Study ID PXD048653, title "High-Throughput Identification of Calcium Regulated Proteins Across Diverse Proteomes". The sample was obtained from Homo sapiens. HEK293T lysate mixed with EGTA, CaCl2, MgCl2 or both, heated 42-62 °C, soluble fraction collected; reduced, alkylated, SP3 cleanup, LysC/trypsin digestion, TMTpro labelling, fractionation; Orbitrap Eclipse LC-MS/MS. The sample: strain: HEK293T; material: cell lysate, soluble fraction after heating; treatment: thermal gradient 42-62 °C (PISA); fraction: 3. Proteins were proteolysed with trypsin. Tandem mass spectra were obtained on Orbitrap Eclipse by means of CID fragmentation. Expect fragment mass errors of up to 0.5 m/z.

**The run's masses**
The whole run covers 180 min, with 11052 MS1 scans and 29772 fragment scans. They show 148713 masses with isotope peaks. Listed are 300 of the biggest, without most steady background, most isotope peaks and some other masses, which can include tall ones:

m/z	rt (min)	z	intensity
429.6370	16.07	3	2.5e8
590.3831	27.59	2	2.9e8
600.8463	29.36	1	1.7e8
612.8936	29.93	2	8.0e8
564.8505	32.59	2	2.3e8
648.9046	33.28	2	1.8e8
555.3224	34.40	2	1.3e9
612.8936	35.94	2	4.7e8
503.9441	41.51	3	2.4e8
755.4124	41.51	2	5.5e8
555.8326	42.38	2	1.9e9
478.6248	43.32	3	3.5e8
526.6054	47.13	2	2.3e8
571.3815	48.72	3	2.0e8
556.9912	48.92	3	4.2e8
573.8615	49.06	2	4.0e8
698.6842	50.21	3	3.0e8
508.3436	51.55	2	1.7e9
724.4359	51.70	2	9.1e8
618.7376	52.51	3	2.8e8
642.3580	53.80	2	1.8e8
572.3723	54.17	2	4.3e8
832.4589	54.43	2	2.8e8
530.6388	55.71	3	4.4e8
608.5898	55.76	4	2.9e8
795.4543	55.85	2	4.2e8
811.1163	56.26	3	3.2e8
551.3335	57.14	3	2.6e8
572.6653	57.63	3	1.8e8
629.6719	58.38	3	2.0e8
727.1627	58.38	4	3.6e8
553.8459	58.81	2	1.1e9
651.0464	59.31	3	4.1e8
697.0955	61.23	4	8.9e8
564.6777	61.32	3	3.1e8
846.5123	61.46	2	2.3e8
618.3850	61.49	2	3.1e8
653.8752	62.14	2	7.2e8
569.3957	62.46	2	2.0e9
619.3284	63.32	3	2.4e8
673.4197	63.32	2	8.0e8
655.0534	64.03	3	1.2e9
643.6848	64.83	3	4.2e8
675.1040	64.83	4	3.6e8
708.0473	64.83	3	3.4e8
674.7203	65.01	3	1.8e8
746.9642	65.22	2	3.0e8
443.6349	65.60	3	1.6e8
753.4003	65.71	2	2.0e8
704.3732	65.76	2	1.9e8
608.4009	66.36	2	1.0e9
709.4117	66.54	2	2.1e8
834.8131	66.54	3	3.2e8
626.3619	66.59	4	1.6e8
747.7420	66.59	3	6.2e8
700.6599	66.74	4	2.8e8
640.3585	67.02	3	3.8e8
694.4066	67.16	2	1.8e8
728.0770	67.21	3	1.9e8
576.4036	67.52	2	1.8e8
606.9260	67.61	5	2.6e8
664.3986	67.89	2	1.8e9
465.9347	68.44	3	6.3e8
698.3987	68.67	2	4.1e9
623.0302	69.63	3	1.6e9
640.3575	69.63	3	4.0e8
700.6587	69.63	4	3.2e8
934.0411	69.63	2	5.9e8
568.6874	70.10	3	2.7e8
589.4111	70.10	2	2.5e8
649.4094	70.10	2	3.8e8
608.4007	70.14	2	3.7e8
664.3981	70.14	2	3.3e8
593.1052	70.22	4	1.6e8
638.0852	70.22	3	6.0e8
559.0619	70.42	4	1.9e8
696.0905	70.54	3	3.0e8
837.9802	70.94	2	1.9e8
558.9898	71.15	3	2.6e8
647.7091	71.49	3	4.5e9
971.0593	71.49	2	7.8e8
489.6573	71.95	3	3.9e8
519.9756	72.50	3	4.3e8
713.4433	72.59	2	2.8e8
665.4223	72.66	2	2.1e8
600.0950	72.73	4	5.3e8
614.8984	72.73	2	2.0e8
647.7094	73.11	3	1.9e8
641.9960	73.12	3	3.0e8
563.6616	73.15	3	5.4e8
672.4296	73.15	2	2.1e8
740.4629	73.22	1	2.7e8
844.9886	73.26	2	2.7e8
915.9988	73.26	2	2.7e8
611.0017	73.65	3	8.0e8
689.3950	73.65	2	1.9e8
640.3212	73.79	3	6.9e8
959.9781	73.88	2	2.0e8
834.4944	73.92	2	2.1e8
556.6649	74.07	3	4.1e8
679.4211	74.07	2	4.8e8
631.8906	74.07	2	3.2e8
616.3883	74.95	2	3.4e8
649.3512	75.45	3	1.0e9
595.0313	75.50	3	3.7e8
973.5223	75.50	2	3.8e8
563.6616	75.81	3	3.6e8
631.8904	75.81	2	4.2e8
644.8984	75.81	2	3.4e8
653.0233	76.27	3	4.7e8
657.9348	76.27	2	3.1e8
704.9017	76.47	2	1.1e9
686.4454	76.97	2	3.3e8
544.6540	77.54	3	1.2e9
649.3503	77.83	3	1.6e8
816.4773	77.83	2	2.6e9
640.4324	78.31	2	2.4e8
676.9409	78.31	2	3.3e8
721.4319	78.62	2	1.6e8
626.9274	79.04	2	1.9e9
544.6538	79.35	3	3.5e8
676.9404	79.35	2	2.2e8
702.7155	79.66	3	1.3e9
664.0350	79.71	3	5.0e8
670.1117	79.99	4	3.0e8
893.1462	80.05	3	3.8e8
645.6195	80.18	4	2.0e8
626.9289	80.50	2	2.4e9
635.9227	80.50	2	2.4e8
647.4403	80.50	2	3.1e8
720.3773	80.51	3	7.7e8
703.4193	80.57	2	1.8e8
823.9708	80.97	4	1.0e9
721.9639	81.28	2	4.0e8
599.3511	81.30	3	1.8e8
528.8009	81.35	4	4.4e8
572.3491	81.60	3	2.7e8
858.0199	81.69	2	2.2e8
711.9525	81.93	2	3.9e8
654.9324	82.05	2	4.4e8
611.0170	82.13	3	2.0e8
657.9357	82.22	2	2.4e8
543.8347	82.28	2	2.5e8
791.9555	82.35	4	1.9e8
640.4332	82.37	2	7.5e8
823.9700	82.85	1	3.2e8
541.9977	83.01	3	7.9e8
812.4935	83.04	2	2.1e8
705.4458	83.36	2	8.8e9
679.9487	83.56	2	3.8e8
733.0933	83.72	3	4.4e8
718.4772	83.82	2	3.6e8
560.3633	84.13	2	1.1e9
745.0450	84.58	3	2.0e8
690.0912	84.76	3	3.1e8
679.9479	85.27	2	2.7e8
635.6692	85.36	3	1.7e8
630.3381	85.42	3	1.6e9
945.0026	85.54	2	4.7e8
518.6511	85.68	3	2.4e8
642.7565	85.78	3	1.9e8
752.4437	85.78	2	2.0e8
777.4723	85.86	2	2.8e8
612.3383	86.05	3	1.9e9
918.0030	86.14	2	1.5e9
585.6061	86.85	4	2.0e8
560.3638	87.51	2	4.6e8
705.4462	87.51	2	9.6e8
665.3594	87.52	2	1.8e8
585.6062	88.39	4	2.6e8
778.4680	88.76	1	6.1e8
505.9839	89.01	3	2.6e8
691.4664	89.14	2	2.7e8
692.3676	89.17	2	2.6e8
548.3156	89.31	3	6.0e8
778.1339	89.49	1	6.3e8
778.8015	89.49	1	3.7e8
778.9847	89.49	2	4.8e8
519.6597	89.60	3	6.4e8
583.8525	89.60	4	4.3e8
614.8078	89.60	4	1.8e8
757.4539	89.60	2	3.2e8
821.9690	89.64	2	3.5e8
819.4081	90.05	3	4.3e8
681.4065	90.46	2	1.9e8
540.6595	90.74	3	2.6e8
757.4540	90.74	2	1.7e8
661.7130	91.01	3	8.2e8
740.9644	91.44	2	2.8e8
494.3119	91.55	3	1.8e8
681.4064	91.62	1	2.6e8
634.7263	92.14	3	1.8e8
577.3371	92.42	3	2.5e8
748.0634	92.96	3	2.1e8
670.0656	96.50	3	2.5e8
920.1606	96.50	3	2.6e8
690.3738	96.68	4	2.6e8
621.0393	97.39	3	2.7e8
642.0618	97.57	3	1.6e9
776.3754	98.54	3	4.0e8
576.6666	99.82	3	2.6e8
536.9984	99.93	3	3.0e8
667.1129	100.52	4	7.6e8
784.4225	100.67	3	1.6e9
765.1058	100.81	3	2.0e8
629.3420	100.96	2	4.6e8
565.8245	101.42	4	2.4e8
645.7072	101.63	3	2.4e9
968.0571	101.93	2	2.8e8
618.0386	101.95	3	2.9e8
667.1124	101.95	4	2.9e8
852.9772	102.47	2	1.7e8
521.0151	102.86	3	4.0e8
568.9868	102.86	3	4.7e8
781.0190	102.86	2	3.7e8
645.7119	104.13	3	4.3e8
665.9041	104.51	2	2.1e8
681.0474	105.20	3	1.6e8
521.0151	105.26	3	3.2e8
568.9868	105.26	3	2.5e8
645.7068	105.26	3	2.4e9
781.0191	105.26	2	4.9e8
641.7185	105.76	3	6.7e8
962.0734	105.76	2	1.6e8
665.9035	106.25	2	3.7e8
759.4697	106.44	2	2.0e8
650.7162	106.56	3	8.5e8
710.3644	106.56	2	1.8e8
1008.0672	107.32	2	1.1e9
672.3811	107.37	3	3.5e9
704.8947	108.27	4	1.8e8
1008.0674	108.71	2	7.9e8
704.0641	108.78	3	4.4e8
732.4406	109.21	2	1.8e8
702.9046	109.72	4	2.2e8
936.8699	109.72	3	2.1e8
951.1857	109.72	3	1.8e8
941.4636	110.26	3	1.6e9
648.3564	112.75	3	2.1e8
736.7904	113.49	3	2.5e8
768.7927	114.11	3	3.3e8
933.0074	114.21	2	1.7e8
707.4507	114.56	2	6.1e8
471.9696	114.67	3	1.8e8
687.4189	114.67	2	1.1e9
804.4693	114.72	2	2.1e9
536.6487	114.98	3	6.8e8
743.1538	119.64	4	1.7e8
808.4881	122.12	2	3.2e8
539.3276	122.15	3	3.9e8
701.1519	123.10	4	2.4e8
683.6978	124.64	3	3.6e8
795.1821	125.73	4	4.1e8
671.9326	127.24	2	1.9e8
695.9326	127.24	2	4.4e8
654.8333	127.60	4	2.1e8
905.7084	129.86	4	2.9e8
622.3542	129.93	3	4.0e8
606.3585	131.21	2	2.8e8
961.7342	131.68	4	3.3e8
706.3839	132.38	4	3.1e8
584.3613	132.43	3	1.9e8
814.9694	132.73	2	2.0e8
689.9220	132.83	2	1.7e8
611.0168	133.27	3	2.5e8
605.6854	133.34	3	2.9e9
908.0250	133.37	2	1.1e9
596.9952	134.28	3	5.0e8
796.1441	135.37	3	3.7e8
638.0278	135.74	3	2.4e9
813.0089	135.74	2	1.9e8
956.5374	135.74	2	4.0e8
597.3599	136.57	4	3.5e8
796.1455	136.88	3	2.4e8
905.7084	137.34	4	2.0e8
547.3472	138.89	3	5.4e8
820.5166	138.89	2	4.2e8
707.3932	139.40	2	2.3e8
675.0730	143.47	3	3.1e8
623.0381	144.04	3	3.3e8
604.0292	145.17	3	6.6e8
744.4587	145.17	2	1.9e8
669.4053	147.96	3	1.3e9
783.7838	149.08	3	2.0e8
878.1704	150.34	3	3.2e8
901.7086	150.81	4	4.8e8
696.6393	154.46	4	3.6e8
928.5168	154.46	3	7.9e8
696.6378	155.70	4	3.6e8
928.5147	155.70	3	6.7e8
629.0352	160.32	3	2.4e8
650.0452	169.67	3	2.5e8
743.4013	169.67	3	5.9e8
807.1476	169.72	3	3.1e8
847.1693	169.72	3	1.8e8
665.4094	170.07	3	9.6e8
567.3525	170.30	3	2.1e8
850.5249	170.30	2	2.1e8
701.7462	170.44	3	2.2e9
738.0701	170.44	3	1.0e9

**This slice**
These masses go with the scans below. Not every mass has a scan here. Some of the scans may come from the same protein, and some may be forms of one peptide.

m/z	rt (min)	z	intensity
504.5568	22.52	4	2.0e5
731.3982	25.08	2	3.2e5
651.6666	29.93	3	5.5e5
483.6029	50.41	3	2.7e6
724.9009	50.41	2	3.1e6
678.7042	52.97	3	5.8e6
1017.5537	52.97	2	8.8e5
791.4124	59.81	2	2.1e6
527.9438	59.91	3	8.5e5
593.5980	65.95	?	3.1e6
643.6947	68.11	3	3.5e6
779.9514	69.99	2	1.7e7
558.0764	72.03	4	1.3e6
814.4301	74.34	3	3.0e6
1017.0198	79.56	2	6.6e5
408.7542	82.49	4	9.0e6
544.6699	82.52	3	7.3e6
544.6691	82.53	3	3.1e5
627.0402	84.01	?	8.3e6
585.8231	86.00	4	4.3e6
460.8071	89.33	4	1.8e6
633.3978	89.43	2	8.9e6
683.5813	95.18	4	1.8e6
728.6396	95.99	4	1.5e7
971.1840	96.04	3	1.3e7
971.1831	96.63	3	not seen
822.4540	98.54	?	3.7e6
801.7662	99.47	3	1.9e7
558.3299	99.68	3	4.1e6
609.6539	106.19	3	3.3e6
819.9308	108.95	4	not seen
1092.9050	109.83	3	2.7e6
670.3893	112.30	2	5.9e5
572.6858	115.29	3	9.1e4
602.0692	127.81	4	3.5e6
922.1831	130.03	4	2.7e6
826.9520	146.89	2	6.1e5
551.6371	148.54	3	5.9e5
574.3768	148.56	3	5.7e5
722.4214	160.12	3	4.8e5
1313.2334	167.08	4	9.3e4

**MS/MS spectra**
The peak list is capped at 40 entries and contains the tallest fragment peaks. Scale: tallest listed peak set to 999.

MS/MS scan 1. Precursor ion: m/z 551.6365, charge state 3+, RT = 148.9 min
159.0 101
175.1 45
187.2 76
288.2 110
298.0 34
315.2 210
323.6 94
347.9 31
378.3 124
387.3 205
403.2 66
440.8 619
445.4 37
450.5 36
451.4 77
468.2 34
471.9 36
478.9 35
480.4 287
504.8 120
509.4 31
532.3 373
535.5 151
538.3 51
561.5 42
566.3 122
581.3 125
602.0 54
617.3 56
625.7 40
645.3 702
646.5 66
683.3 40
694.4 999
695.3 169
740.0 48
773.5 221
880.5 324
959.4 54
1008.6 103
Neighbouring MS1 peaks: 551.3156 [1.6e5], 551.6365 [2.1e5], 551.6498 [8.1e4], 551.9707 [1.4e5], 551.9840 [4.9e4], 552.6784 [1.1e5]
Assignment: [TMTpro]-EFLWQLEDIR
Reliability: 0.99
Source protein: Centrosomal protein of 112 kDa (CEP112, Q8N8E3)
Annotated peaks: y1 = 175.1, y2 = 288.2, y3 = 403.2, y4 = 532.3, y5 = 645.3, y5^2 = 323.6, y6 = 773.5, y6^2 = 387.3, y7 = 959.4, y7^2 = 480.4, b2 = 581.3, b3 = 694.4, b4 = 880.5, b4^2 = 440.8, b5 = 1008.6, b5^2 = 504.8, b6^2 = 561.5, b8^2 = 683.3, b9^2 = 740.0, y6-H2O^2 = 378.3, immonium W = 159.0, y5 isotope = 646.5, b3 isotope = 695.3

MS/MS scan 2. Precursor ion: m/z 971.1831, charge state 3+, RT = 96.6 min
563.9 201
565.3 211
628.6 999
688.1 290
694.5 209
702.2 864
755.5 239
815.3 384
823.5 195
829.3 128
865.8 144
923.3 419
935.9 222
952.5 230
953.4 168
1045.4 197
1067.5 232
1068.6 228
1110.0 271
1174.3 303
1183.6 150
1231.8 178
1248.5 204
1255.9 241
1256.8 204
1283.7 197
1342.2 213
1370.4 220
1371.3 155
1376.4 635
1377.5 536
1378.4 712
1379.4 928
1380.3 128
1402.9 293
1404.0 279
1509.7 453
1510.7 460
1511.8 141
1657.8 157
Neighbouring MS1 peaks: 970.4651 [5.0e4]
Assignment: [TMTpro]-IK[TMTpro]IYEFPETDDEEENK[TMTpro]
Reliability: 0.99
Source protein: Septin-7 (SEPTIN7, Q16181)
Annotated peaks: y2 = 565.3, y3 = 694.5, y4 = 823.5, y5 = 952.5, y6 = 1067.5, y8 = 1283.7, y10 = 1509.7, y10^2 = 755.5, y11^2 = 829.3, b4^2 = 563.9, b5 = 1255.9, b5^2 = 628.6, b6 = 1402.9, b6^2 = 702.2, b8^2 = 815.3, b9^2 = 865.8, b10^2 = 923.3, b12^2 = 1045.4, b13^2 = 1110.0, b14^2 = 1174.3, y5 isotope = 953.4, b5 isotope = 1256.8, b6 isotope = 1404.0, y10 isotope = 1510.7

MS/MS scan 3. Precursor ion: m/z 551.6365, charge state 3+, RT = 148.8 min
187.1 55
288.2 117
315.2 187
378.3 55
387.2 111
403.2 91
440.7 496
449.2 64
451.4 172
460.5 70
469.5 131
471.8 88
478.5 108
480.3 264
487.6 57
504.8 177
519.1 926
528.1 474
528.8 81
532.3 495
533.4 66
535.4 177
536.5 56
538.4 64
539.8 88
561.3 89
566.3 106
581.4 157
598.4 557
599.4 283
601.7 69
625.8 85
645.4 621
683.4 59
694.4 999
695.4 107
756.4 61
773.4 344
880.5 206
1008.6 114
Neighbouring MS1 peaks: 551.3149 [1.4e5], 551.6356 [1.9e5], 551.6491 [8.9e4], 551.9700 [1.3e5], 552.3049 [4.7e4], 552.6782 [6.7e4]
The same precursor as scan 1 and at about the same time. Recurring here: that scan's b8^2, y2, y3, y4, y5, y6, y6^2 and y7^2.
Assignment: [TMTpro]-EFLWQLEDIR
Reliability: 0.99
Source protein: Centrosomal protein of 112 kDa (CEP112, Q8N8E3)
Annotated peaks: y2 = 288.2, y3 = 403.2, y4 = 532.3, y5 = 645.4, y6 = 773.4, y6^2 = 387.2, y7^2 = 480.3, b2 = 581.4, b3 = 694.4, b4 = 880.5, b4^2 = 440.7, b5 = 1008.6, b5^2 = 504.8, b6^2 = 561.3, b7^2 = 625.8, b8^2 = 683.4, y6-NH3 = 756.4, y6-H2O^2 = 378.3, y4 isotope = 533.4, b3 isotope = 695.4

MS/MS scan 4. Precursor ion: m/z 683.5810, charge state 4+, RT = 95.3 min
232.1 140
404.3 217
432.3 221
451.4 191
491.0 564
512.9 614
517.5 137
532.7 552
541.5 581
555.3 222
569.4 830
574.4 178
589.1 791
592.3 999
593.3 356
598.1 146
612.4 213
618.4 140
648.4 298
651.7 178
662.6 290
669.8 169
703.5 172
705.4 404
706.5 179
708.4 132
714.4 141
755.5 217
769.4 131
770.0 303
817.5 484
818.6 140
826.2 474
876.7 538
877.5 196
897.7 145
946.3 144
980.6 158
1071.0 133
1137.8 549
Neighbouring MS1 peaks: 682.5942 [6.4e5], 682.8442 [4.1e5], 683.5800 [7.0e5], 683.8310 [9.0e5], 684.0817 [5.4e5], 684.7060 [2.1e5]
Assignment: [TMTpro]-VLGENYTLEDEEDSQIC[Carbamidomethyl]TVGR
Reliability: 0.99
Source protein: 116 kDa U5 small nuclear ribonucleoprotein component (EFTUD2, Q15029)
Annotated peaks: y2 = 232.1, y4 = 432.3, y5 = 592.3, y6 = 705.4, y13^2 = 769.4, y14^2 = 826.2, y15^2 = 876.7, b1 = 404.3, b2 = 517.5, b4 = 703.5, b5 = 817.5, b6 = 980.6, b6^2 = 491.0, b7^2 = 541.5, b8^2 = 598.1, b9^2 = 662.6, b13-H2O^2 = 897.7, y5 isotope = 593.3, y6 isotope = 706.5, b5 isotope = 818.6

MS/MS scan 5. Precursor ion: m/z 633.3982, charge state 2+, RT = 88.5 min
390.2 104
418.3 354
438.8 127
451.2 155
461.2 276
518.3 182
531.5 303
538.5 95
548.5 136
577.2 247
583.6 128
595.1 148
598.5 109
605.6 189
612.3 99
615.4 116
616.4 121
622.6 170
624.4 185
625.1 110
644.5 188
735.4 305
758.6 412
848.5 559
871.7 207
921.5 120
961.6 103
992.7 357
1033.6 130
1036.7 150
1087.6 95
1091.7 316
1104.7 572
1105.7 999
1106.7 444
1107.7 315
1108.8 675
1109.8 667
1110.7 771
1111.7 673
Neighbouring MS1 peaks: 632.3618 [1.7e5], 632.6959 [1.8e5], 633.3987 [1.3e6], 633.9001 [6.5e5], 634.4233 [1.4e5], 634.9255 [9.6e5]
Assignment: [TMTpro]-LLLNYAVR
Reliability: 0.99
Source protein: Polyribonucleotide 5'-hydroxyl-kinase Clp1 (CLP1, Q92989)
Annotated peaks: y6 = 735.4, y7 = 848.5, b1 = 418.3, b2 = 531.5, b3 = 644.5, b4 = 758.6, b5 = 921.5, b6 = 992.7, b7 = 1091.7, a1 = 390.2, a3 = 616.4, prec-H2O^2 = 624.4

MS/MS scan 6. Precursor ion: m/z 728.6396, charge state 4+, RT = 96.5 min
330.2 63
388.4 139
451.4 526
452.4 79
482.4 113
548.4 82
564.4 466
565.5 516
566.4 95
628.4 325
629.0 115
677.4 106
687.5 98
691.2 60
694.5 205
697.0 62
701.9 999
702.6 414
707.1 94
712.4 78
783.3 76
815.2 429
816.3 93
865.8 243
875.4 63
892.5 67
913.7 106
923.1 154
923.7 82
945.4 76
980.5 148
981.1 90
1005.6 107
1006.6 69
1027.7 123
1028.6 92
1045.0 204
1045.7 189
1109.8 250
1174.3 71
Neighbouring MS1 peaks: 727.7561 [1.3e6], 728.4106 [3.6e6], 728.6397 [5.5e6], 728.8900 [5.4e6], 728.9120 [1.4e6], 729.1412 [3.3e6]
The same neutral mass as scan 2, in a different charge state and at about the same time. Recurring here: that scan's b6^2, b8^2, b9^2, b10^2, b12^2, b14^2, y2 and y3.
Assignment: [TMTpro]-IK[TMTpro]IYEFPETDDEEENK[TMTpro]
Reliability: 0.99
Source protein: Septin-7 (SEPTIN7, Q16181)
Annotated peaks: y1 = 451.4, y2 = 565.5, y3 = 694.5, y9^2 = 707.1, b3^2 = 482.4, b5^2 = 628.4, b6^2 = 701.9, b8^2 = 815.2, b9^2 = 865.8, b10^2 = 923.1, b11^2 = 980.5, b12^2 = 1045.0, b14^2 = 1174.3, y2-NH3 = 548.4, y3-NH3 = 677.4, b13^2 or b4-NH3 = 1109.8, y1 isotope = 452.4, y2 isotope = 566.4

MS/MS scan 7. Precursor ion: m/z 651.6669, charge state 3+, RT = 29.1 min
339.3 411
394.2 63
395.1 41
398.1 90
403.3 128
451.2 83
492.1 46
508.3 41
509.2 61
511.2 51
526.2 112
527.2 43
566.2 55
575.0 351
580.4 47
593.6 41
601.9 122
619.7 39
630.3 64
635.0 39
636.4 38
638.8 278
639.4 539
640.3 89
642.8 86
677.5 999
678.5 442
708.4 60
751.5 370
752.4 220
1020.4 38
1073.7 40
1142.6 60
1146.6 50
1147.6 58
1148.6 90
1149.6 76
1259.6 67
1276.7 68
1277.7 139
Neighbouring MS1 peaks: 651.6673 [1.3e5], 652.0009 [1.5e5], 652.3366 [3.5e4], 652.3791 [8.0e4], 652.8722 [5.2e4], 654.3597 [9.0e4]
Assignment: [TMTpro]-MEADPDGQQPEK[TMTpro]
Reliability: 0.99
Source protein: SWI/SNF complex subunit SMARCC1 (SMARCC1, Q92922)
Annotated peaks: y1 = 451.2, y2 = 580.4, y3 = 677.5, y3^2 = 339.3, y4^2 = 403.3, y8^2 = 601.9, b3 = 636.4, b4 = 751.5, b7 = 1020.4, b8 = 1148.6, b8^2 = 575.0, b9 = 1276.7, b9^2 = 638.8, b9-NH3 = 1259.6, y3 isotope = 678.5, b4 isotope = 752.4, b8 isotope = 1149.6

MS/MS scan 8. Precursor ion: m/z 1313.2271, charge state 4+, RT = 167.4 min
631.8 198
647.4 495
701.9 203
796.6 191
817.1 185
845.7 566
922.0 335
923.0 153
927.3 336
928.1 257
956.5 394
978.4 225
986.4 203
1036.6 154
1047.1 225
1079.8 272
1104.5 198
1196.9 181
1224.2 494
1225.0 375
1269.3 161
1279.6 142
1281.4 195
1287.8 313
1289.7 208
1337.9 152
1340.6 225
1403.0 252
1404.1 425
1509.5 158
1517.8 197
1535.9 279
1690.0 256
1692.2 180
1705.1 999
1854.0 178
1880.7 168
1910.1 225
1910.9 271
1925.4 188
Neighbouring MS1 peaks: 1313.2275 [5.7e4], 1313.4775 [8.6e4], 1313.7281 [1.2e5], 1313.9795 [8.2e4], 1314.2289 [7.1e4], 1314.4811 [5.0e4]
Assignment: [TMTpro]-K[TMTpro]YYPTAEEVYGPEVETIVQEEDTQPLTEPIIK[TMTpro]PVK[TMTpro]
Reliability: 0.90
Source protein: 116 kDa U5 small nuclear ribonucleoprotein component (EFTUD2, Q15029)
Annotated peaks: y3 = 647.4, y4 = 1079.8, y7 = 1403.0, y9^2 = 817.1, y11^2 = 922.0, y12^2 = 986.4, y13^2 = 1036.6, b5^2 = 631.8, b9 = 1690.0, b9^2 = 845.7, b10^2 = 927.3, b11 = 1910.1, b17^2 = 1289.7

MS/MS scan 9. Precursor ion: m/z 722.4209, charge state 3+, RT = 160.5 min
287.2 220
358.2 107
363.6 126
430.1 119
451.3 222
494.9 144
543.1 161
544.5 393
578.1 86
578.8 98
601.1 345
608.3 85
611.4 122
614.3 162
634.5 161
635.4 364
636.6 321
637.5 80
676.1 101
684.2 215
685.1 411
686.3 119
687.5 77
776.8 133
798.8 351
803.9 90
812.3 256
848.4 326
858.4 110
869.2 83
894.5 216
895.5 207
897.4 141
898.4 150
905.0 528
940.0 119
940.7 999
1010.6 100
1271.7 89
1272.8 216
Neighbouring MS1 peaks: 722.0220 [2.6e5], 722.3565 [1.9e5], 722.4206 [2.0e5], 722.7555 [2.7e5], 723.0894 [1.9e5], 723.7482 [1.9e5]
Assignment: [TMTpro]-LLAEQEVLAPQVVLAPGGG
Reliability: 0.60
Source protein: Lysosomal alpha-mannosidase (MAN2B1, O00754), if the peptide is right
Annotated peaks: y4 = 287.2, y5 = 358.2, y10 = 894.5, b6^2 = 494.9, b7^2 = 544.5, b8^2 = 601.1, b9 = 1271.7, b10^2 = 685.1, b12^2 = 798.8, b13^2 = 848.4, b14^2 = 905.0, b15^2 = 940.0, b10-H2O^2 = 676.1

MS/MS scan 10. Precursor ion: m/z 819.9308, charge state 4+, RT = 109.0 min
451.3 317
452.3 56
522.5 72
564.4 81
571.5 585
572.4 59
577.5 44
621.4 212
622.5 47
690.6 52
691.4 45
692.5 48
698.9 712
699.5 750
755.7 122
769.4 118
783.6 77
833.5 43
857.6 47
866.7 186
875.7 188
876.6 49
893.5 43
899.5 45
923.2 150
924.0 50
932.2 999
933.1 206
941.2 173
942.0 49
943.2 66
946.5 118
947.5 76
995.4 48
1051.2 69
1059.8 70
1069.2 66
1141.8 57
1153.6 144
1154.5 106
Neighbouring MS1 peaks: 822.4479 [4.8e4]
Assignment: [TMTpro]-WDYPEGTPNGGSTTLPSAPPPASAGLK[TMTpro]
Reliability: 0.99
Source protein: Negative regulator of P-body association (NBDY, A0A0U1RRE5)
Annotated peaks: y1 = 451.3, y2 = 564.4, y3 = 621.4, y4 = 692.5, y9^2 = 571.5, y12^2 = 698.9, y13^2 = 755.7, b3 = 769.4, b5 = 995.4, b7 = 1153.6, b15^2 = 941.2, b14-H2O^2 = 875.7, b15-H2O^2 = 932.2, y1 isotope = 452.3, y3 isotope = 622.5, b7 isotope = 1154.5

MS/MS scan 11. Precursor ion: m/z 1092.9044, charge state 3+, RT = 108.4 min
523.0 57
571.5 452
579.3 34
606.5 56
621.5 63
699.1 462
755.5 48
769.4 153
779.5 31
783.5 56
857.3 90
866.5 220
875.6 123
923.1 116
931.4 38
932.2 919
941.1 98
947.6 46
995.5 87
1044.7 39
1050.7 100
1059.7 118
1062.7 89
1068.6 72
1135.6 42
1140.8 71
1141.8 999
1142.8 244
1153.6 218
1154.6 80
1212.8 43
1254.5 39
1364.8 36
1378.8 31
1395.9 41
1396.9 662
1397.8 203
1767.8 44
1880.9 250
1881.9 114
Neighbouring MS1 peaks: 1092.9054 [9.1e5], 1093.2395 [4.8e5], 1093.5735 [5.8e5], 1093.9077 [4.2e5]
Same neutral mass as scan 10, in a different charge state. Recurring here: scan 10's b3, b5, b7, b15^2, y3, y9^2, y12^2 and y13^2.
Assignment: [TMTpro]-WDYPEGTPNGGSTTLPSAPPPASAGLK[TMTpro]
Reliability: 0.99
Source protein: Negative regulator of P-body association (NBDY, A0A0U1RRE5)
Annotated peaks: y3 = 621.5, y5 = 779.5, y7 = 947.6, y8 = 1044.7, y8^2 = 523.0, y9^2 = 571.5, y10 = 1212.8, y12 = 1396.9, y12^2 = 699.1, y13^2 = 755.5, y20^2 = 1062.7, y24^2 = 1254.5, b2 = 606.5, b3 = 769.4, b4 = 866.5, b5 = 995.5, b7 = 1153.6, b9 = 1364.8, b12^2 = 783.5, b14 = 1767.8, b15 = 1880.9, b15^2 = 941.1, b18^2 = 1068.6, y12-H2O = 1378.8, b7-H2O = 1135.6, b14-H2O^2 = 875.6, b15-H2O^2 = 932.2, b18-H2O^2 = 1059.7, y9 or y22^2 = 1141.8, b7 isotope = 1154.6, y12 isotope = 1397.8, b15 isotope = 1881.9

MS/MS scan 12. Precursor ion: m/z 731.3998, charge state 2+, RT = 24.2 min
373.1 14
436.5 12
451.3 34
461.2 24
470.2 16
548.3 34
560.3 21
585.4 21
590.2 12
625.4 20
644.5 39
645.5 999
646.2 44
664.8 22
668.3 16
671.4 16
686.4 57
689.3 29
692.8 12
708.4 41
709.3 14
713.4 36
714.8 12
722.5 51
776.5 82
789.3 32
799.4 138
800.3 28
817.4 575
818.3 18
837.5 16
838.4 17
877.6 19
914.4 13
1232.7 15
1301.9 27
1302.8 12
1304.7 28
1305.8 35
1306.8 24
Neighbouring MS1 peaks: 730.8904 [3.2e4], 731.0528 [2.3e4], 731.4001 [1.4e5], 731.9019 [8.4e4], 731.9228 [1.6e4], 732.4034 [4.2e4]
Assignment: IVEQDTMPPK[TMTpro]
Reliability: 0.99
Source protein: ATP-dependent RNA helicase DDX3X (DDX3X, O00571) (or a close relative)
Annotated peaks: y1 = 451.3, y2 = 548.3, y3 = 645.5, y4 = 776.5, b5 = 585.4, b6 = 686.4, b7 = 817.4, b6-H2O = 668.3, b7-H2O = 799.4, prec-H2O^2 = 722.5, b7 isotope = 818.3

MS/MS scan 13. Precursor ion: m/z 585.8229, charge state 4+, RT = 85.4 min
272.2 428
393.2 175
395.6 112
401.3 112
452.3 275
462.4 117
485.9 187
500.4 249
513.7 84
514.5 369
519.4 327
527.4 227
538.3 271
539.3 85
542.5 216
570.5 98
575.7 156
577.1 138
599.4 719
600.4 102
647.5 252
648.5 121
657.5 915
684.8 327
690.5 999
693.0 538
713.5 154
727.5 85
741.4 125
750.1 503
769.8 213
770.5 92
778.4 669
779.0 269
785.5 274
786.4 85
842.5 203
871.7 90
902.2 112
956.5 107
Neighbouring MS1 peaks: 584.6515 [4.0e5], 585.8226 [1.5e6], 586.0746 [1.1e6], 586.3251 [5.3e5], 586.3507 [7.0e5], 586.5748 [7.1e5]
Assignment: [TMTpro]-FFWGNAETLK[TMTpro]HEPR
Reliability: 0.99
Source protein: Nardilysin (NRDC, O43847)
Annotated peaks: y2 = 272.2, y3 = 401.3, y4 = 538.3, y5^2 = 485.9, y6^2 = 542.5, y7^3 = 395.6, y8^2 = 657.5, y9^2 = 693.0, y9^3 = 462.4, y10^2 = 750.1, y10^3 = 500.4, y11^2 = 778.4, y11^3 = 519.4, y12^2 = 871.7, b1 = 452.3, b2 = 599.4, b3 = 785.5, b4 = 842.5, b5 = 956.5, b6^2 = 514.5, b10^2 = 902.2, b12^3 = 690.5, y4 isotope = 539.3, b2 isotope = 600.4, b3 isotope = 786.4

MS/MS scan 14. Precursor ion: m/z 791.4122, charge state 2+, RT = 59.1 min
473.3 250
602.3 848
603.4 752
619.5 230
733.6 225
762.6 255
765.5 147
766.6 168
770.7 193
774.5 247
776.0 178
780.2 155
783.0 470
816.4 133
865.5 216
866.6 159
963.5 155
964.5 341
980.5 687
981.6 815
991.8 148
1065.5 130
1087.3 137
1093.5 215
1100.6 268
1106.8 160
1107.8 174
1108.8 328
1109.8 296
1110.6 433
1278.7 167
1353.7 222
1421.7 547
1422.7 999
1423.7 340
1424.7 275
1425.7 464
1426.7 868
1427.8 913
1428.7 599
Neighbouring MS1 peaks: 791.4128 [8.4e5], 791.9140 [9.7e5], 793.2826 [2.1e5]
Assignment: [TMTpro]-GQEFVDEIQGR
Reliability: 0.99
Source protein: Baculoviral IAP repeat-containing protein 2 (BIRC2, Q13490)
Annotated peaks: y5 = 602.3, y7 = 816.4, y8 = 963.5, b3 = 619.5, b4 = 766.6, b5 = 865.5, b6 = 980.5, y4 or b2-NH3 = 473.3

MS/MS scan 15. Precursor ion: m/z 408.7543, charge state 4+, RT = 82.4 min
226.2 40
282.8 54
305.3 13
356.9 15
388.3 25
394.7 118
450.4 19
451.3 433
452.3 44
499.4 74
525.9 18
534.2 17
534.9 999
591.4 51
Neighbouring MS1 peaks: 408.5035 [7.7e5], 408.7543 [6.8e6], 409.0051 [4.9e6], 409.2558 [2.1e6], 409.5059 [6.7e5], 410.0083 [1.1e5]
Assignment: [TMTpro]-LAHEIEALK[TMTpro]
Reliability: 0.90
Source protein: Nardilysin (NRDC, O43847)
Annotated peaks: y1 = 451.3, y1^2 = 226.2, y2^2 = 282.8, b6^2 = 499.4, b7^2 = 534.9, b8^2 = 591.4, y1 isotope = 452.3

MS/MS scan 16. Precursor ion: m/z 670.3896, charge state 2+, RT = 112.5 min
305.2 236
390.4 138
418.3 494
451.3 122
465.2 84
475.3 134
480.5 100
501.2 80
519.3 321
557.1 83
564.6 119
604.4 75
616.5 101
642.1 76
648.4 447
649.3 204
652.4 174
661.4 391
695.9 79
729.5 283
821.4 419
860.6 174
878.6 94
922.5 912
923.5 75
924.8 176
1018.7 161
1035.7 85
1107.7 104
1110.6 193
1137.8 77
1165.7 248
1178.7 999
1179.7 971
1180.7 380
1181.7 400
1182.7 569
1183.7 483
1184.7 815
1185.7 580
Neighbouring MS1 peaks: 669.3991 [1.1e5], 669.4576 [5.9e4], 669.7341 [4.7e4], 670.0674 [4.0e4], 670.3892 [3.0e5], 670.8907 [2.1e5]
Assignment: [TMTpro]-ITPLMSAFR
Reliability: 0.98
Source protein: Ankyrin repeat and KH domain-containing protein 1 (ANKHD1, Q8IWZ3)
Annotated peaks: y4 = 480.5, y7 = 821.4, y8 = 922.5, b1 = 418.3, b2 = 519.3, b3 = 616.5, b4 = 729.5, b5 = 860.6, b7 = 1018.7, b8 = 1165.7, y2-NH3 = 305.2, a1 = 390.4, a8 = 1137.8, prec-H2O^2 = 661.4, y8 isotope = 923.5

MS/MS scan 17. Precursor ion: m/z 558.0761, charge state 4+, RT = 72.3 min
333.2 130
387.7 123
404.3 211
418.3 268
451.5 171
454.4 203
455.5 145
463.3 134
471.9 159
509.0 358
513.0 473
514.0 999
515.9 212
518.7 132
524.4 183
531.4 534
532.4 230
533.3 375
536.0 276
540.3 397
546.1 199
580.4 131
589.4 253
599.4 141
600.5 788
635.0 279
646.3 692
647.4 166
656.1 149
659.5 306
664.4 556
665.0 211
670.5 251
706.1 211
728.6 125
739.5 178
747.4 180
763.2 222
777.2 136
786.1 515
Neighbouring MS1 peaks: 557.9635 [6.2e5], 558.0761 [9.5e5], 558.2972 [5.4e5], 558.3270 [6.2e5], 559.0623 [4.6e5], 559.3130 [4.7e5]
Assignment: [TMTpro]-LIQDQQEQIQHLK[TMTpro]
Reliability: 0.99
Source protein: DNA repair protein RAD50 (RAD50, Q92878)
Annotated peaks: y1 = 451.5, y5^2 = 471.9, y6^2 = 536.0, y7^2 = 600.5, y8^2 = 664.4, y9^2 = 728.6, y10^2 = 786.1, b1 = 418.3, b2 = 531.4, b3 = 659.5, b6^2 = 515.9, b7^2 = 580.4, b2 isotope = 532.4

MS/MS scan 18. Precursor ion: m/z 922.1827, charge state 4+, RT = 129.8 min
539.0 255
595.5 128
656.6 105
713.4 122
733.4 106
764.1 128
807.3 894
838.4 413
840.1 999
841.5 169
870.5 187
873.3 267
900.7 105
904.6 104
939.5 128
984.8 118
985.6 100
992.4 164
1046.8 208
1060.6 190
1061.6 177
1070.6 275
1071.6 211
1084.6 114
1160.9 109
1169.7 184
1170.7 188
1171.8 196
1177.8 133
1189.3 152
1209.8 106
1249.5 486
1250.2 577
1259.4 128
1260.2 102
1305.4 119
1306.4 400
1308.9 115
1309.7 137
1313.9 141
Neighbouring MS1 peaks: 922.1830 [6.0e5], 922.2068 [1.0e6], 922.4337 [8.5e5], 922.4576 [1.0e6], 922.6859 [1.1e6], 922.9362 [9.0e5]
Assignment: [TMTpro]-EC[Carbamidomethyl]EDTHLGEEVDRNWNEVVTQQYLFDR
Reliability: 0.90
Source protein: Nardilysin (NRDC, O43847)
Annotated peaks: y5 = 713.4, y6 = 841.5, y8 = 1070.6, y9 = 1169.7, y15^2 = 984.8, y20^2 = 1249.5, b4 = 838.4, b5 = 939.5, b6^2 = 539.0, b7^2 = 595.5, b16^3 = 764.1, b17^2 = 1209.8, b18^2 = 1259.4, b18^3 = 840.1, b19^2 = 1308.9, b18-H2O^2 = 1250.2, y8 isotope = 1071.6

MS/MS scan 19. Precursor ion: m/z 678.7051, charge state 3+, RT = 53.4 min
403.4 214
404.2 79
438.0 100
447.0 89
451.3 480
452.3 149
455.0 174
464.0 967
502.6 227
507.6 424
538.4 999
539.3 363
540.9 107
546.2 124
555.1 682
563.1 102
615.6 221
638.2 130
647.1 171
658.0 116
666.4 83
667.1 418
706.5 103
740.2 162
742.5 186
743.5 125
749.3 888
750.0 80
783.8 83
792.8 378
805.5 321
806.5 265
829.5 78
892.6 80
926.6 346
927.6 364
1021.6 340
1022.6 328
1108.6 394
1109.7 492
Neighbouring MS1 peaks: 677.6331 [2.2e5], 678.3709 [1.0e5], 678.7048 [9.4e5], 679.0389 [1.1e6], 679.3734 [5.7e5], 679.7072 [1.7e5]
Assignment: [TMTpro]-VTSGGVSESPSGFSK[TMTpro]
Reliability: 0.99
Source protein: Serine/threonine-protein kinase Chk1 (CHEK1, O14757)
Annotated peaks: y1 = 451.3, y2 = 538.4, y4 = 742.5, y5 = 829.5, y6 = 926.6, y6^2 = 464.0, y7^2 = 507.6, y9^2 = 615.6, b5 = 706.5, b6 = 805.5, b6^2 = 403.4, b7 = 892.6, b7^2 = 447.0, b8 = 1021.6, b9 = 1108.6, b9^2 = 555.1, b11^2 = 647.1, b13^2 = 749.3, b14^2 = 792.8, b8-H2O^2 = 502.6, b12-H2O^2 = 666.4, y1 isotope = 452.3, y2 isotope = 539.3

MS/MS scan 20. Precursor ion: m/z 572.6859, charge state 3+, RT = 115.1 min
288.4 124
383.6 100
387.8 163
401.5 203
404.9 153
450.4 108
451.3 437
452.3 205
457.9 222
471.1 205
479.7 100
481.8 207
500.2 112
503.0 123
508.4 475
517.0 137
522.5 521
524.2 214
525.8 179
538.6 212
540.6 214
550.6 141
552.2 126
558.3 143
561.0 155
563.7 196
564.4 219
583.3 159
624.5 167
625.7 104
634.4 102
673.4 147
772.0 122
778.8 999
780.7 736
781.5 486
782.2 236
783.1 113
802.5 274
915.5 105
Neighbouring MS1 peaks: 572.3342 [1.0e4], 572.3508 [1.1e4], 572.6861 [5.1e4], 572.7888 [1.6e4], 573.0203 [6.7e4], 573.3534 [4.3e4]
Assignment: [TMTpro]-RNLIIEAVTNLR
Reliability: 0.95
Source protein: General transcription factor 3C polypeptide 1 (GTF3C1, Q12789)
Annotated peaks: y6 = 673.4, y7 = 802.5, y8 = 915.5, b5^2 = 457.9, b6^2 = 522.5, b2^2 or y2 = 288.4, b4^2 or y7^2 = 401.5, b2-NH3 or b7^2 = 558.3

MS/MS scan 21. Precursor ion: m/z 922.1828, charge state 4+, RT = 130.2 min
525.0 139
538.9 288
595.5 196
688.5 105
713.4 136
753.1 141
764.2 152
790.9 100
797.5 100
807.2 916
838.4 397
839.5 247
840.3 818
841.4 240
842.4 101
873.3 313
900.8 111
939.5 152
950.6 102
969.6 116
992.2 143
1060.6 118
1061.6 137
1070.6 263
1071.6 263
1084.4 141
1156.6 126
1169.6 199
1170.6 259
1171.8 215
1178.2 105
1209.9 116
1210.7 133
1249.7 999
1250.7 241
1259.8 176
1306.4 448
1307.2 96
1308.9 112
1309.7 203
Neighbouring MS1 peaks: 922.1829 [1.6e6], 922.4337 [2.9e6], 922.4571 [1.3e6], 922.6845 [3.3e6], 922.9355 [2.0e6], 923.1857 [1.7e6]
The same precursor as scan 18 and at about the same time. Shared peaks include that scan's b6^2, b7^2, b17^2, b19^2, y5, y6, y8 and y9.
Assignment: [TMTpro]-EC[Carbamidomethyl]EDTHLGEEVDRNWNEVVTQQYLFDR
Reliability: 0.99
Source protein: Nardilysin (NRDC, O43847)
Annotated peaks: y5 = 713.4, y6 = 841.4, y7 = 969.6, y8 = 1070.6, y9 = 1169.6, b4 = 838.4, b5 = 939.5, b6^2 = 538.9, b7^2 = 595.5, b9^2 = 688.5, b10^2 = 753.1, b17^2 = 1209.9, b19^2 = 1308.9, b4 isotope = 839.5, y6 isotope = 842.4

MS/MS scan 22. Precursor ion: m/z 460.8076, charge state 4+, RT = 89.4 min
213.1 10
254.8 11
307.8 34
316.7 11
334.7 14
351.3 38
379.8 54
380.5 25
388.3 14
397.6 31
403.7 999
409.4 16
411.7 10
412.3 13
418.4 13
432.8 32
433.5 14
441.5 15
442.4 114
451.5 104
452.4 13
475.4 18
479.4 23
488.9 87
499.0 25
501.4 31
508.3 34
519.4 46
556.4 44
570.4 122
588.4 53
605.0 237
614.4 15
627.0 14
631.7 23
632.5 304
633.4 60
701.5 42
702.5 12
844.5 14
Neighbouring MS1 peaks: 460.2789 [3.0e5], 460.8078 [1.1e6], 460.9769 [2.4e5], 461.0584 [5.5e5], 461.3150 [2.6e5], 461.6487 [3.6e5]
Assignment: [TMTpro]-ITIPDIK[TMTpro]K[TMTpro]
Reliability: 0.99
Source protein: Serine/threonine-protein kinase Chk1 (CHEK1, O14757)
Annotated peaks: y1 = 451.5, y2^2 = 442.4, y3^2 = 499.0, y4^2 = 556.4, y5^2 = 605.0, y5^3 = 403.7, b2 = 519.4, b3 = 632.5, b6^2 = 479.4, b2-H2O = 501.4, y1 isotope = 452.4, b3 isotope = 633.4

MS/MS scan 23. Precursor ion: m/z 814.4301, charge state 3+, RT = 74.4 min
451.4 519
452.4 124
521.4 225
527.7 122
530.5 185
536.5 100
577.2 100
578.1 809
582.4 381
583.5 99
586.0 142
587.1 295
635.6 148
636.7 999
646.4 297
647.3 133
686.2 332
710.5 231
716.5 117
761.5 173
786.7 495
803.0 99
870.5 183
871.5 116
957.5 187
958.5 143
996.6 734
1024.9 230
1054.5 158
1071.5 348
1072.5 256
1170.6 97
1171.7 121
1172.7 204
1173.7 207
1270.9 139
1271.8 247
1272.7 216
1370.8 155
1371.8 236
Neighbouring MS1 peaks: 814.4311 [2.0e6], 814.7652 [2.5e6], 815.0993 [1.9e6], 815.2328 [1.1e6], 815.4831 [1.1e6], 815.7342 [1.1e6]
Assignment: [TMTpro]-NLNPNDSIVVNSC[Carbamidomethyl]QMK[TMTpro]
Reliability: 0.99
Source protein: General transcription factor 3C polypeptide 1 (GTF3C1, Q12789)
Annotated peaks: y1 = 451.4, y2 = 582.4, y3 = 710.5, y4 = 870.5, y5 = 957.5, y6 = 1071.5, y6^2 = 536.5, y7 = 1170.6, y7^2 = 586.0, y8^2 = 635.6, b3 = 646.4, b7^2 = 530.5, b8 = 1172.7, b8^2 = 587.1, b9 = 1271.8, b9^2 = 636.7, b10 = 1370.8, b10^2 = 686.2, b12^2 = 786.7, y6-NH3 = 1054.5, b8-H2O^2 = 578.1, y1 isotope = 452.4, y2 isotope = 583.5, b3 isotope = 647.3, y4 isotope = 871.5, y5 isotope = 958.5, y6 isotope = 1072.5, b9 isotope = 1272.7

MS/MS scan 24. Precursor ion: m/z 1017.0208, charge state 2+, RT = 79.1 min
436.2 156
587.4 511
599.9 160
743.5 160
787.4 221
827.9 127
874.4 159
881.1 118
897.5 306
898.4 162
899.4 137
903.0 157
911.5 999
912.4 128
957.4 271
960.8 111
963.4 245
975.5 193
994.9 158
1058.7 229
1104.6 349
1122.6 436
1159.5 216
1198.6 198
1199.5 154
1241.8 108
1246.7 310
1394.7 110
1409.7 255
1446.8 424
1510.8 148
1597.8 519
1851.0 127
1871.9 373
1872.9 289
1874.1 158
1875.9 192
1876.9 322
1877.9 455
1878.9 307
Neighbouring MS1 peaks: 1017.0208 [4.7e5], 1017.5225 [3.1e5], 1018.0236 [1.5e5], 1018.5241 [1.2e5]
Assignment: [TMTpro]-MSTYSTFPAGVPVSER
Reliability: 0.99
Source protein: Baculoviral IAP repeat-containing protein 2 (BIRC2, Q13490) (or a close relative)
Annotated peaks: y5 = 587.4, y7 = 743.5, y9 = 911.5, y10 = 1058.7, y12 = 1246.7, y13 = 1409.7, y14 = 1510.8, y15 = 1597.8, b1 = 436.2, b4 = 787.4, b5 = 874.4, b6 = 975.5, b7 = 1122.6, b11 = 1446.8, b6-H2O = 957.4, b7-H2O = 1104.6, y9 isotope = 912.4

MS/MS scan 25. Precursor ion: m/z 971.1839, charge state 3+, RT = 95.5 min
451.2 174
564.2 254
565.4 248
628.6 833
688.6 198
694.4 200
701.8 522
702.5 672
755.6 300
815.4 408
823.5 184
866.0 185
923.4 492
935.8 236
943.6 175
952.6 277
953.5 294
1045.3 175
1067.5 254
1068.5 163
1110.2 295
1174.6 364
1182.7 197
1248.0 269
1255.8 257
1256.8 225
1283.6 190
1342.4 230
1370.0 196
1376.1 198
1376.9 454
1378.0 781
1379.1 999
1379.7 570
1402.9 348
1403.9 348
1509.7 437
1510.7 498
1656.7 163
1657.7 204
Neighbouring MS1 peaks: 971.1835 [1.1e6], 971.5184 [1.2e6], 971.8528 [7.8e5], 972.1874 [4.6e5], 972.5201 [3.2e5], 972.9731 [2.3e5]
Same neutral mass as scan 6, at another charge. The peaks in common include that scan's b6^2, b8^2, b9^2, b10^2, b12^2, y1, y2 and y3.
Assignment: [TMTpro]-IK[TMTpro]IYEFPETDDEEENK[TMTpro]
Reliability: 0.99
Source protein: Septin-7 (SEPTIN7, Q16181)
Annotated peaks: y1 = 451.2, y2 = 565.4, y3 = 694.4, y4 = 823.5, y5 = 952.6, y6 = 1067.5, y7 = 1182.7, y8 = 1283.6, y10 = 1509.7, y10^2 = 755.6, y11 = 1656.7, y15^2 = 1248.0, b4^2 = 564.2, b5 = 1255.8, b5^2 = 628.6, b6 = 1402.9, b6^2 = 701.8, b8^2 = 815.4, b9^2 = 866.0, b10^2 = 923.4, b12^2 = 1045.3, a3 = 935.8, y6 isotope = 1068.5, b5 isotope = 1256.8, b6 isotope = 1403.9, y10 isotope = 1510.7, y11 isotope = 1657.7

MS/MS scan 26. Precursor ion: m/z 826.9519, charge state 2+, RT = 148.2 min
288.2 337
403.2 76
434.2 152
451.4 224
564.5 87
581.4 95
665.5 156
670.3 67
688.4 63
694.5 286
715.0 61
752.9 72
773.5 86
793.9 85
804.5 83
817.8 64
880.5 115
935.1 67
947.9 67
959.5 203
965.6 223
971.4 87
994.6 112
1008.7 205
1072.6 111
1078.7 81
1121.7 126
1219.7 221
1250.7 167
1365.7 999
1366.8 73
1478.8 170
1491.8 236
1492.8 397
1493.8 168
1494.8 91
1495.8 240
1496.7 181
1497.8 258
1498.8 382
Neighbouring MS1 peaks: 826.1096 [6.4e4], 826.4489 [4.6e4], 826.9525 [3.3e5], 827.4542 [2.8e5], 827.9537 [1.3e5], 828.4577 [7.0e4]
Same neutral mass as scan 1, at another charge. Shared peaks include that scan's b2, b3, b4, b5, y2, y3, y6 and y7.
Assignment: [TMTpro]-EFLWQLEDIR
Reliability: 0.99
Source protein: Centrosomal protein of 112 kDa (CEP112, Q8N8E3)
Annotated peaks: y2 = 288.2, y3 = 403.2, y6 = 773.5, y7 = 959.5, y8 = 1072.6, y9 = 1219.7, b1 = 434.2, b2 = 581.4, b3 = 694.5, b4 = 880.5, b5 = 1008.7, b6 = 1121.7, b7 = 1250.7, b8 = 1365.7, b9 = 1478.8, prec-H2O^2 = 817.8, b8 isotope = 1366.8

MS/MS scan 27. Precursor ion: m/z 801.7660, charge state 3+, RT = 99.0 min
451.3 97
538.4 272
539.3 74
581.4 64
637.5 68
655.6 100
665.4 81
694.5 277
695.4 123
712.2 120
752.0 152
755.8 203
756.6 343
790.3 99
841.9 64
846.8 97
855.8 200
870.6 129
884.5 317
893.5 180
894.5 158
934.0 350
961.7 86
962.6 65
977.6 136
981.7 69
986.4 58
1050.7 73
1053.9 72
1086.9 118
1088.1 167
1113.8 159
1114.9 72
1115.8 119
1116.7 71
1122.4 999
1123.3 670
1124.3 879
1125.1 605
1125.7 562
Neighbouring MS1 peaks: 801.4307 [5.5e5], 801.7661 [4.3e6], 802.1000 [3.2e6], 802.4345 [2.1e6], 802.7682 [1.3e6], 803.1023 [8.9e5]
Assignment: [TMTpro]-C[Carbamidomethyl]AEIDREMISSLGVSK[TMTpro]
Reliability: 0.99
Source protein: DNA repair protein RAD50 (RAD50, Q92878)
Annotated peaks: y1 = 451.3, y2 = 538.4, y3 = 637.5, y4 = 694.5, y7 = 981.7, b3 = 665.4, b5 = 893.5, b8^2 = 655.6, b9^2 = 712.2, b12^2 = 855.8, b10^2 or y11^2 = 755.8, y2 isotope = 539.3, y4 isotope = 695.4

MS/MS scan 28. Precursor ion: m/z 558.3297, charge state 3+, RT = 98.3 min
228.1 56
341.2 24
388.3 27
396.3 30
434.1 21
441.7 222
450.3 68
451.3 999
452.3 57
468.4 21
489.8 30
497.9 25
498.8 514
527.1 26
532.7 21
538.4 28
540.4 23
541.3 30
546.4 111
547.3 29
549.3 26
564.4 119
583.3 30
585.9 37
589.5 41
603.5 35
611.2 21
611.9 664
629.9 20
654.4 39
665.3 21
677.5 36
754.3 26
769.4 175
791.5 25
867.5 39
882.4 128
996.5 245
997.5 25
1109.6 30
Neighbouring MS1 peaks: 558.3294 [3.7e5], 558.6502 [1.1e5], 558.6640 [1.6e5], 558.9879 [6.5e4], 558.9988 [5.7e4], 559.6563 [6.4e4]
Assignment: [TMTpro]-YDADINLLK[TMTpro]
Reliability: 0.99
Source protein: Centrosomal protein of 112 kDa (CEP112, Q8N8E3)
Annotated peaks: y1 = 451.3, y2 = 564.4, y3 = 677.5, y4 = 791.5, y4^2 = 396.3, b1 = 468.4, b2 = 583.3, b3 = 654.4, b4 = 769.4, b5 = 882.4, b5^2 = 441.7, b6 = 996.5, b6^2 = 498.8, b7 = 1109.6, b8^2 = 611.9, b6-H2O^2 = 489.8, y1 isotope = 452.3, b6 isotope = 997.5

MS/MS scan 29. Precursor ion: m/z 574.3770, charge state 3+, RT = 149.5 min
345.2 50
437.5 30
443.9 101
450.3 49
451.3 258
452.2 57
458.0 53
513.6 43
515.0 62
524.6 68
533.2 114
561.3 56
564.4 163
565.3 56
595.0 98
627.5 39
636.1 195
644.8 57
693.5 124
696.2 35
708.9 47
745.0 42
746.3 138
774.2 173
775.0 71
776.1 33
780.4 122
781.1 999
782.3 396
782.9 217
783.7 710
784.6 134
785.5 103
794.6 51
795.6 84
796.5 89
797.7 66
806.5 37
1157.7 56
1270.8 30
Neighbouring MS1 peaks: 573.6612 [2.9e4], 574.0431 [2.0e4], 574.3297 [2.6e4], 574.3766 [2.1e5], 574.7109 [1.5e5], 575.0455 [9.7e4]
Assignment: [TMTpro]-IDRLILELK[TMTpro]
Reliability: 0.95
Alternatives: [TMTpro]-LDRLLLELK[TMTpro] (confidence 0.05)
The sequence fits with Ile and with Leu.
Source protein: 116 kDa U5 small nuclear ribonucleoprotein component (EFTUD2, Q15029) (or a close relative)
Annotated peaks under the best match: y1 = 451.3, y2 = 564.4, y3 = 693.5, y4 = 806.5, y7^2 = 595.0, b2 = 533.2, b3^2 = 345.2, b6^2 = 515.0, b7 = 1157.7, b8 = 1270.8, b8^2 = 636.1, y1 isotope = 452.2, y2 isotope = 565.3

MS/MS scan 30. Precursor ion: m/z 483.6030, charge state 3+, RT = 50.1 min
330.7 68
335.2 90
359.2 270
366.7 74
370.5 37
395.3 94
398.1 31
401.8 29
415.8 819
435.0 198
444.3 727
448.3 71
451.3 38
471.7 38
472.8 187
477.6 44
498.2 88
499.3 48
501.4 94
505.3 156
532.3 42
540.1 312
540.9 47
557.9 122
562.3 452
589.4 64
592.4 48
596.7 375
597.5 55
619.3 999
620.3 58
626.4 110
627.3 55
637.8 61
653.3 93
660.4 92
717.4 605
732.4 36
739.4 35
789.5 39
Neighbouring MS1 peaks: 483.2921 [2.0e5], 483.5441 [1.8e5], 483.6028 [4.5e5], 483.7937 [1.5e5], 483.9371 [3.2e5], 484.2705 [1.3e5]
Assignment: [TMTpro]-GGIGAGLGGGLC[Carbamidomethyl]R
Reliability: 0.99
Source protein: BTB/POZ domain-containing protein KCTD5 (KCTD5, Q9NXV2)
Annotated peaks: y2 = 335.2, y3 = 448.3, y4 = 505.3, y5 = 562.3, y6 = 619.3, y7 = 732.4, y7^2 = 366.7, y8 = 789.5, y8^2 = 395.3, b3 = 532.3, b4 = 589.4, b5 = 660.4, b6 = 717.4, b6^2 = 359.2, b7^2 = 415.8, b8^2 = 444.3, b9^2 = 472.8, b10^2 = 501.4, b11^2 = 557.9, y6 isotope = 620.3

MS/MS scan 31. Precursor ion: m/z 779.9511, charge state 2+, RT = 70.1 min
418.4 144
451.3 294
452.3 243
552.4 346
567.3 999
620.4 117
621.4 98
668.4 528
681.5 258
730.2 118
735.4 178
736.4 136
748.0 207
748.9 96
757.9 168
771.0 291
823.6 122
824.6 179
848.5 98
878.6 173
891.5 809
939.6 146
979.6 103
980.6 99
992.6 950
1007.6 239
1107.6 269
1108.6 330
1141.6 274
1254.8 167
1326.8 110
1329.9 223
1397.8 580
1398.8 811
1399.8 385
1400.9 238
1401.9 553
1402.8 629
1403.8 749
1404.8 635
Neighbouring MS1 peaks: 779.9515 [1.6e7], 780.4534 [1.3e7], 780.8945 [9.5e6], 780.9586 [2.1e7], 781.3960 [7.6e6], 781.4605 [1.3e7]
Assignment: [TMTpro]-FDTPLETK[TMTpro]
Reliability: 0.99
Source protein: Lysosomal alpha-mannosidase (MAN2B1, O00754)
Annotated peaks: y1 = 451.3, y2 = 552.4, y3 = 681.5, y5 = 891.5, y6 = 992.6, y7 = 1107.6, b1 = 452.3, b2 = 567.3, b3 = 668.4, b5 = 878.6, b6 = 1007.6, b7 = 1108.6, prec-H2O^2 = 771.0

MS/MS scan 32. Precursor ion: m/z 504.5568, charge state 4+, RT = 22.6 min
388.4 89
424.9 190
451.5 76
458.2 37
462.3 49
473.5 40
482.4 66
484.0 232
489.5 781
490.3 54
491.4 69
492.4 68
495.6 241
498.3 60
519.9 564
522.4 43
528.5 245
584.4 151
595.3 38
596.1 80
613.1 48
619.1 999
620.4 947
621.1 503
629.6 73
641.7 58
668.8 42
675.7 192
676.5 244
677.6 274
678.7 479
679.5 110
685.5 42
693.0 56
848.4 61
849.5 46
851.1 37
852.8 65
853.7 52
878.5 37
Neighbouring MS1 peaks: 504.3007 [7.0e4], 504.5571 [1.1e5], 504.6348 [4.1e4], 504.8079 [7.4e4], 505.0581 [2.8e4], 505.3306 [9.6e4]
Assignment: [TMTpro]-ADK[TMTpro]DEQIRK[TMTpro]
Reliability: 0.95
Source protein: DNA repair protein RAD50 (RAD50, Q92878)
Annotated peaks: y1 = 451.5, y4^2 = 424.9, y5^2 = 489.5, b2 = 491.4, b4^2 = 519.9, b5^2 = 584.4

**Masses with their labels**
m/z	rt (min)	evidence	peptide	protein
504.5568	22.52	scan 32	[TMTpro]-ADK[TMTpro]DEQIRK[TMTpro]	RAD50
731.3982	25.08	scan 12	IVEQDTMPPK[TMTpro]	DDX3X (or a close relative)
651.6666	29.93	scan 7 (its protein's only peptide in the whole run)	[TMTpro]-MEADPDGQQPEK[TMTpro]	SMARCC1 (rests on one peptide)
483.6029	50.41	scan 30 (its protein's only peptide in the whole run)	[TMTpro]-GGIGAGLGGGLC[Carbamidomethyl]R	KCTD5 (rests on one peptide)
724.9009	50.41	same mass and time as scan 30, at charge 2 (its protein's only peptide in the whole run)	[TMTpro]-GGIGAGLGGGLC[Carbamidomethyl]R	KCTD5 (rests on one peptide)
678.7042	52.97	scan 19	[TMTpro]-VTSGGVSESPSGFSK[TMTpro]	CHEK1
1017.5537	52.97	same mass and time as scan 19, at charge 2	[TMTpro]-VTSGGVSESPSGFSK[TMTpro]	CHEK1
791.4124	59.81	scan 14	[TMTpro]-GQEFVDEIQGR	BIRC2
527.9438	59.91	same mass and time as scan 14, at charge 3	[TMTpro]-GQEFVDEIQGR	BIRC2
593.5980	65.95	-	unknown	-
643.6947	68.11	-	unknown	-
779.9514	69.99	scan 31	[TMTpro]-FDTPLETK[TMTpro]	MAN2B1
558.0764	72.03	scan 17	[TMTpro]-LIQDQQEQIQHLK[TMTpro]	RAD50
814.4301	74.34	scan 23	[TMTpro]-NLNPNDSIVVNSC[Carbamidomethyl]QMK[TMTpro]	GTF3C1
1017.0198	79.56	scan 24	[TMTpro]-MSTYSTFPAGVPVSER	BIRC2 (or a close relative)
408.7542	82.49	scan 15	[TMTpro]-LAHEIEALK[TMTpro]	NRDC
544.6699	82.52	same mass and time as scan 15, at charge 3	[TMTpro]-LAHEIEALK[TMTpro]	NRDC
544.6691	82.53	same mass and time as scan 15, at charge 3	[TMTpro]-LAHEIEALK[TMTpro]	NRDC
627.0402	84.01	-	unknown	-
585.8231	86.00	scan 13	[TMTpro]-FFWGNAETLK[TMTpro]HEPR	NRDC
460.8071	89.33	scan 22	[TMTpro]-ITIPDIK[TMTpro]K[TMTpro]	CHEK1
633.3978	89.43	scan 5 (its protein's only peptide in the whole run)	[TMTpro]-LLLNYAVR	CLP1 (rests on one peptide)
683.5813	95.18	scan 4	[TMTpro]-VLGENYTLEDEEDSQIC[Carbamidomethyl]TVGR	EFTUD2
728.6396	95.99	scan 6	[TMTpro]-IK[TMTpro]IYEFPETDDEEENK[TMTpro]	SEPTIN7
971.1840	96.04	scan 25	[TMTpro]-IK[TMTpro]IYEFPETDDEEENK[TMTpro]	SEPTIN7
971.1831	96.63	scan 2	[TMTpro]-IK[TMTpro]IYEFPETDDEEENK[TMTpro]	SEPTIN7
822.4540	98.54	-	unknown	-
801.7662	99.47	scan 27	[TMTpro]-C[Carbamidomethyl]AEIDREMISSLGVSK[TMTpro]	RAD50
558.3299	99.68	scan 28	[TMTpro]-YDADINLLK[TMTpro]	CEP112
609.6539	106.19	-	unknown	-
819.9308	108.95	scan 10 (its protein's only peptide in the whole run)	[TMTpro]-WDYPEGTPNGGSTTLPSAPPPASAGLK[TMTpro]	NBDY (rests on one peptide)
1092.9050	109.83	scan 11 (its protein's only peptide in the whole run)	[TMTpro]-WDYPEGTPNGGSTTLPSAPPPASAGLK[TMTpro]	NBDY (rests on one peptide)
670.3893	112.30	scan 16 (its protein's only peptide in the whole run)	[TMTpro]-ITPLMSAFR	ANKHD1 (rests on one peptide)
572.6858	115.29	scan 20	[TMTpro]-RNLIIEAVTNLR	GTF3C1
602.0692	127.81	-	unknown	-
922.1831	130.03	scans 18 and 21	[TMTpro]-EC[Carbamidomethyl]EDTHLGEEVDRNWNEVVTQQYLFDR	NRDC
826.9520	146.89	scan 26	[TMTpro]-EFLWQLEDIR	CEP112
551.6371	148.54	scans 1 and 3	[TMTpro]-EFLWQLEDIR	CEP112
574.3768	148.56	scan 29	[TMTpro]-IDRLILELK[TMTpro]	EFTUD2 (or a close relative)
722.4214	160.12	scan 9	[TMTpro]-LLAEQEVLAPQVVLAPGGG (uncertain)	MAN2B1, if the peptide is right
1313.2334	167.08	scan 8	[TMTpro]-K[TMTpro]YYPTAEEVYGPEVETIVQEEDTQPLTEPIIK[TMTpro]PVK[TMTpro]	EFTUD2

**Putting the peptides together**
- Scans 1, 3, 26 and 28: 2 peptides of Centrosomal protein of 112 kDa (CEP112, Q8N8E3). These scans cover residues 484-492 and 645-654 of its 955 residues.
- Scans 4, 8 and 29: 3 peptides of 116 kDa U5 small nuclear ribonucleoprotein component (EFTUD2, Q15029). These scans cover residues 64-98, 260-268 and 509-529 of its 972 residues. 1 of the peptides could also come from a close relative.
- Scans 13, 15, 18 and 21: 3 peptides of Nardilysin (NRDC, O43847). These scans cover residues 343-356 and 1026-1061 of its 1151 residues.
- Scans 14 and 24: 2 peptides of Baculoviral IAP repeat-containing protein 2 (BIRC2, Q13490). These scans cover residues 50-65 and 341-351 of its 618 residues. 1 of the peptides could also come from a close relative.
- Scans 17, 27 and 32: 3 peptides of DNA repair protein RAD50 (RAD50, Q92878). These scans cover residues 133-148, 546-554 and 852-864 of its 1312 residues.
- Scans 19 and 22: 2 peptides of Serine/threonine-protein kinase Chk1 (CHEK1, O14757). These scans cover residues 254-261 and 278-292 of its 476 residues.
- Scans 20 and 23: 2 peptides of General transcription factor 3C polypeptide 1 (GTF3C1, Q12789). These scans cover residues 618-629 and 1661-1676 of its 2109 residues.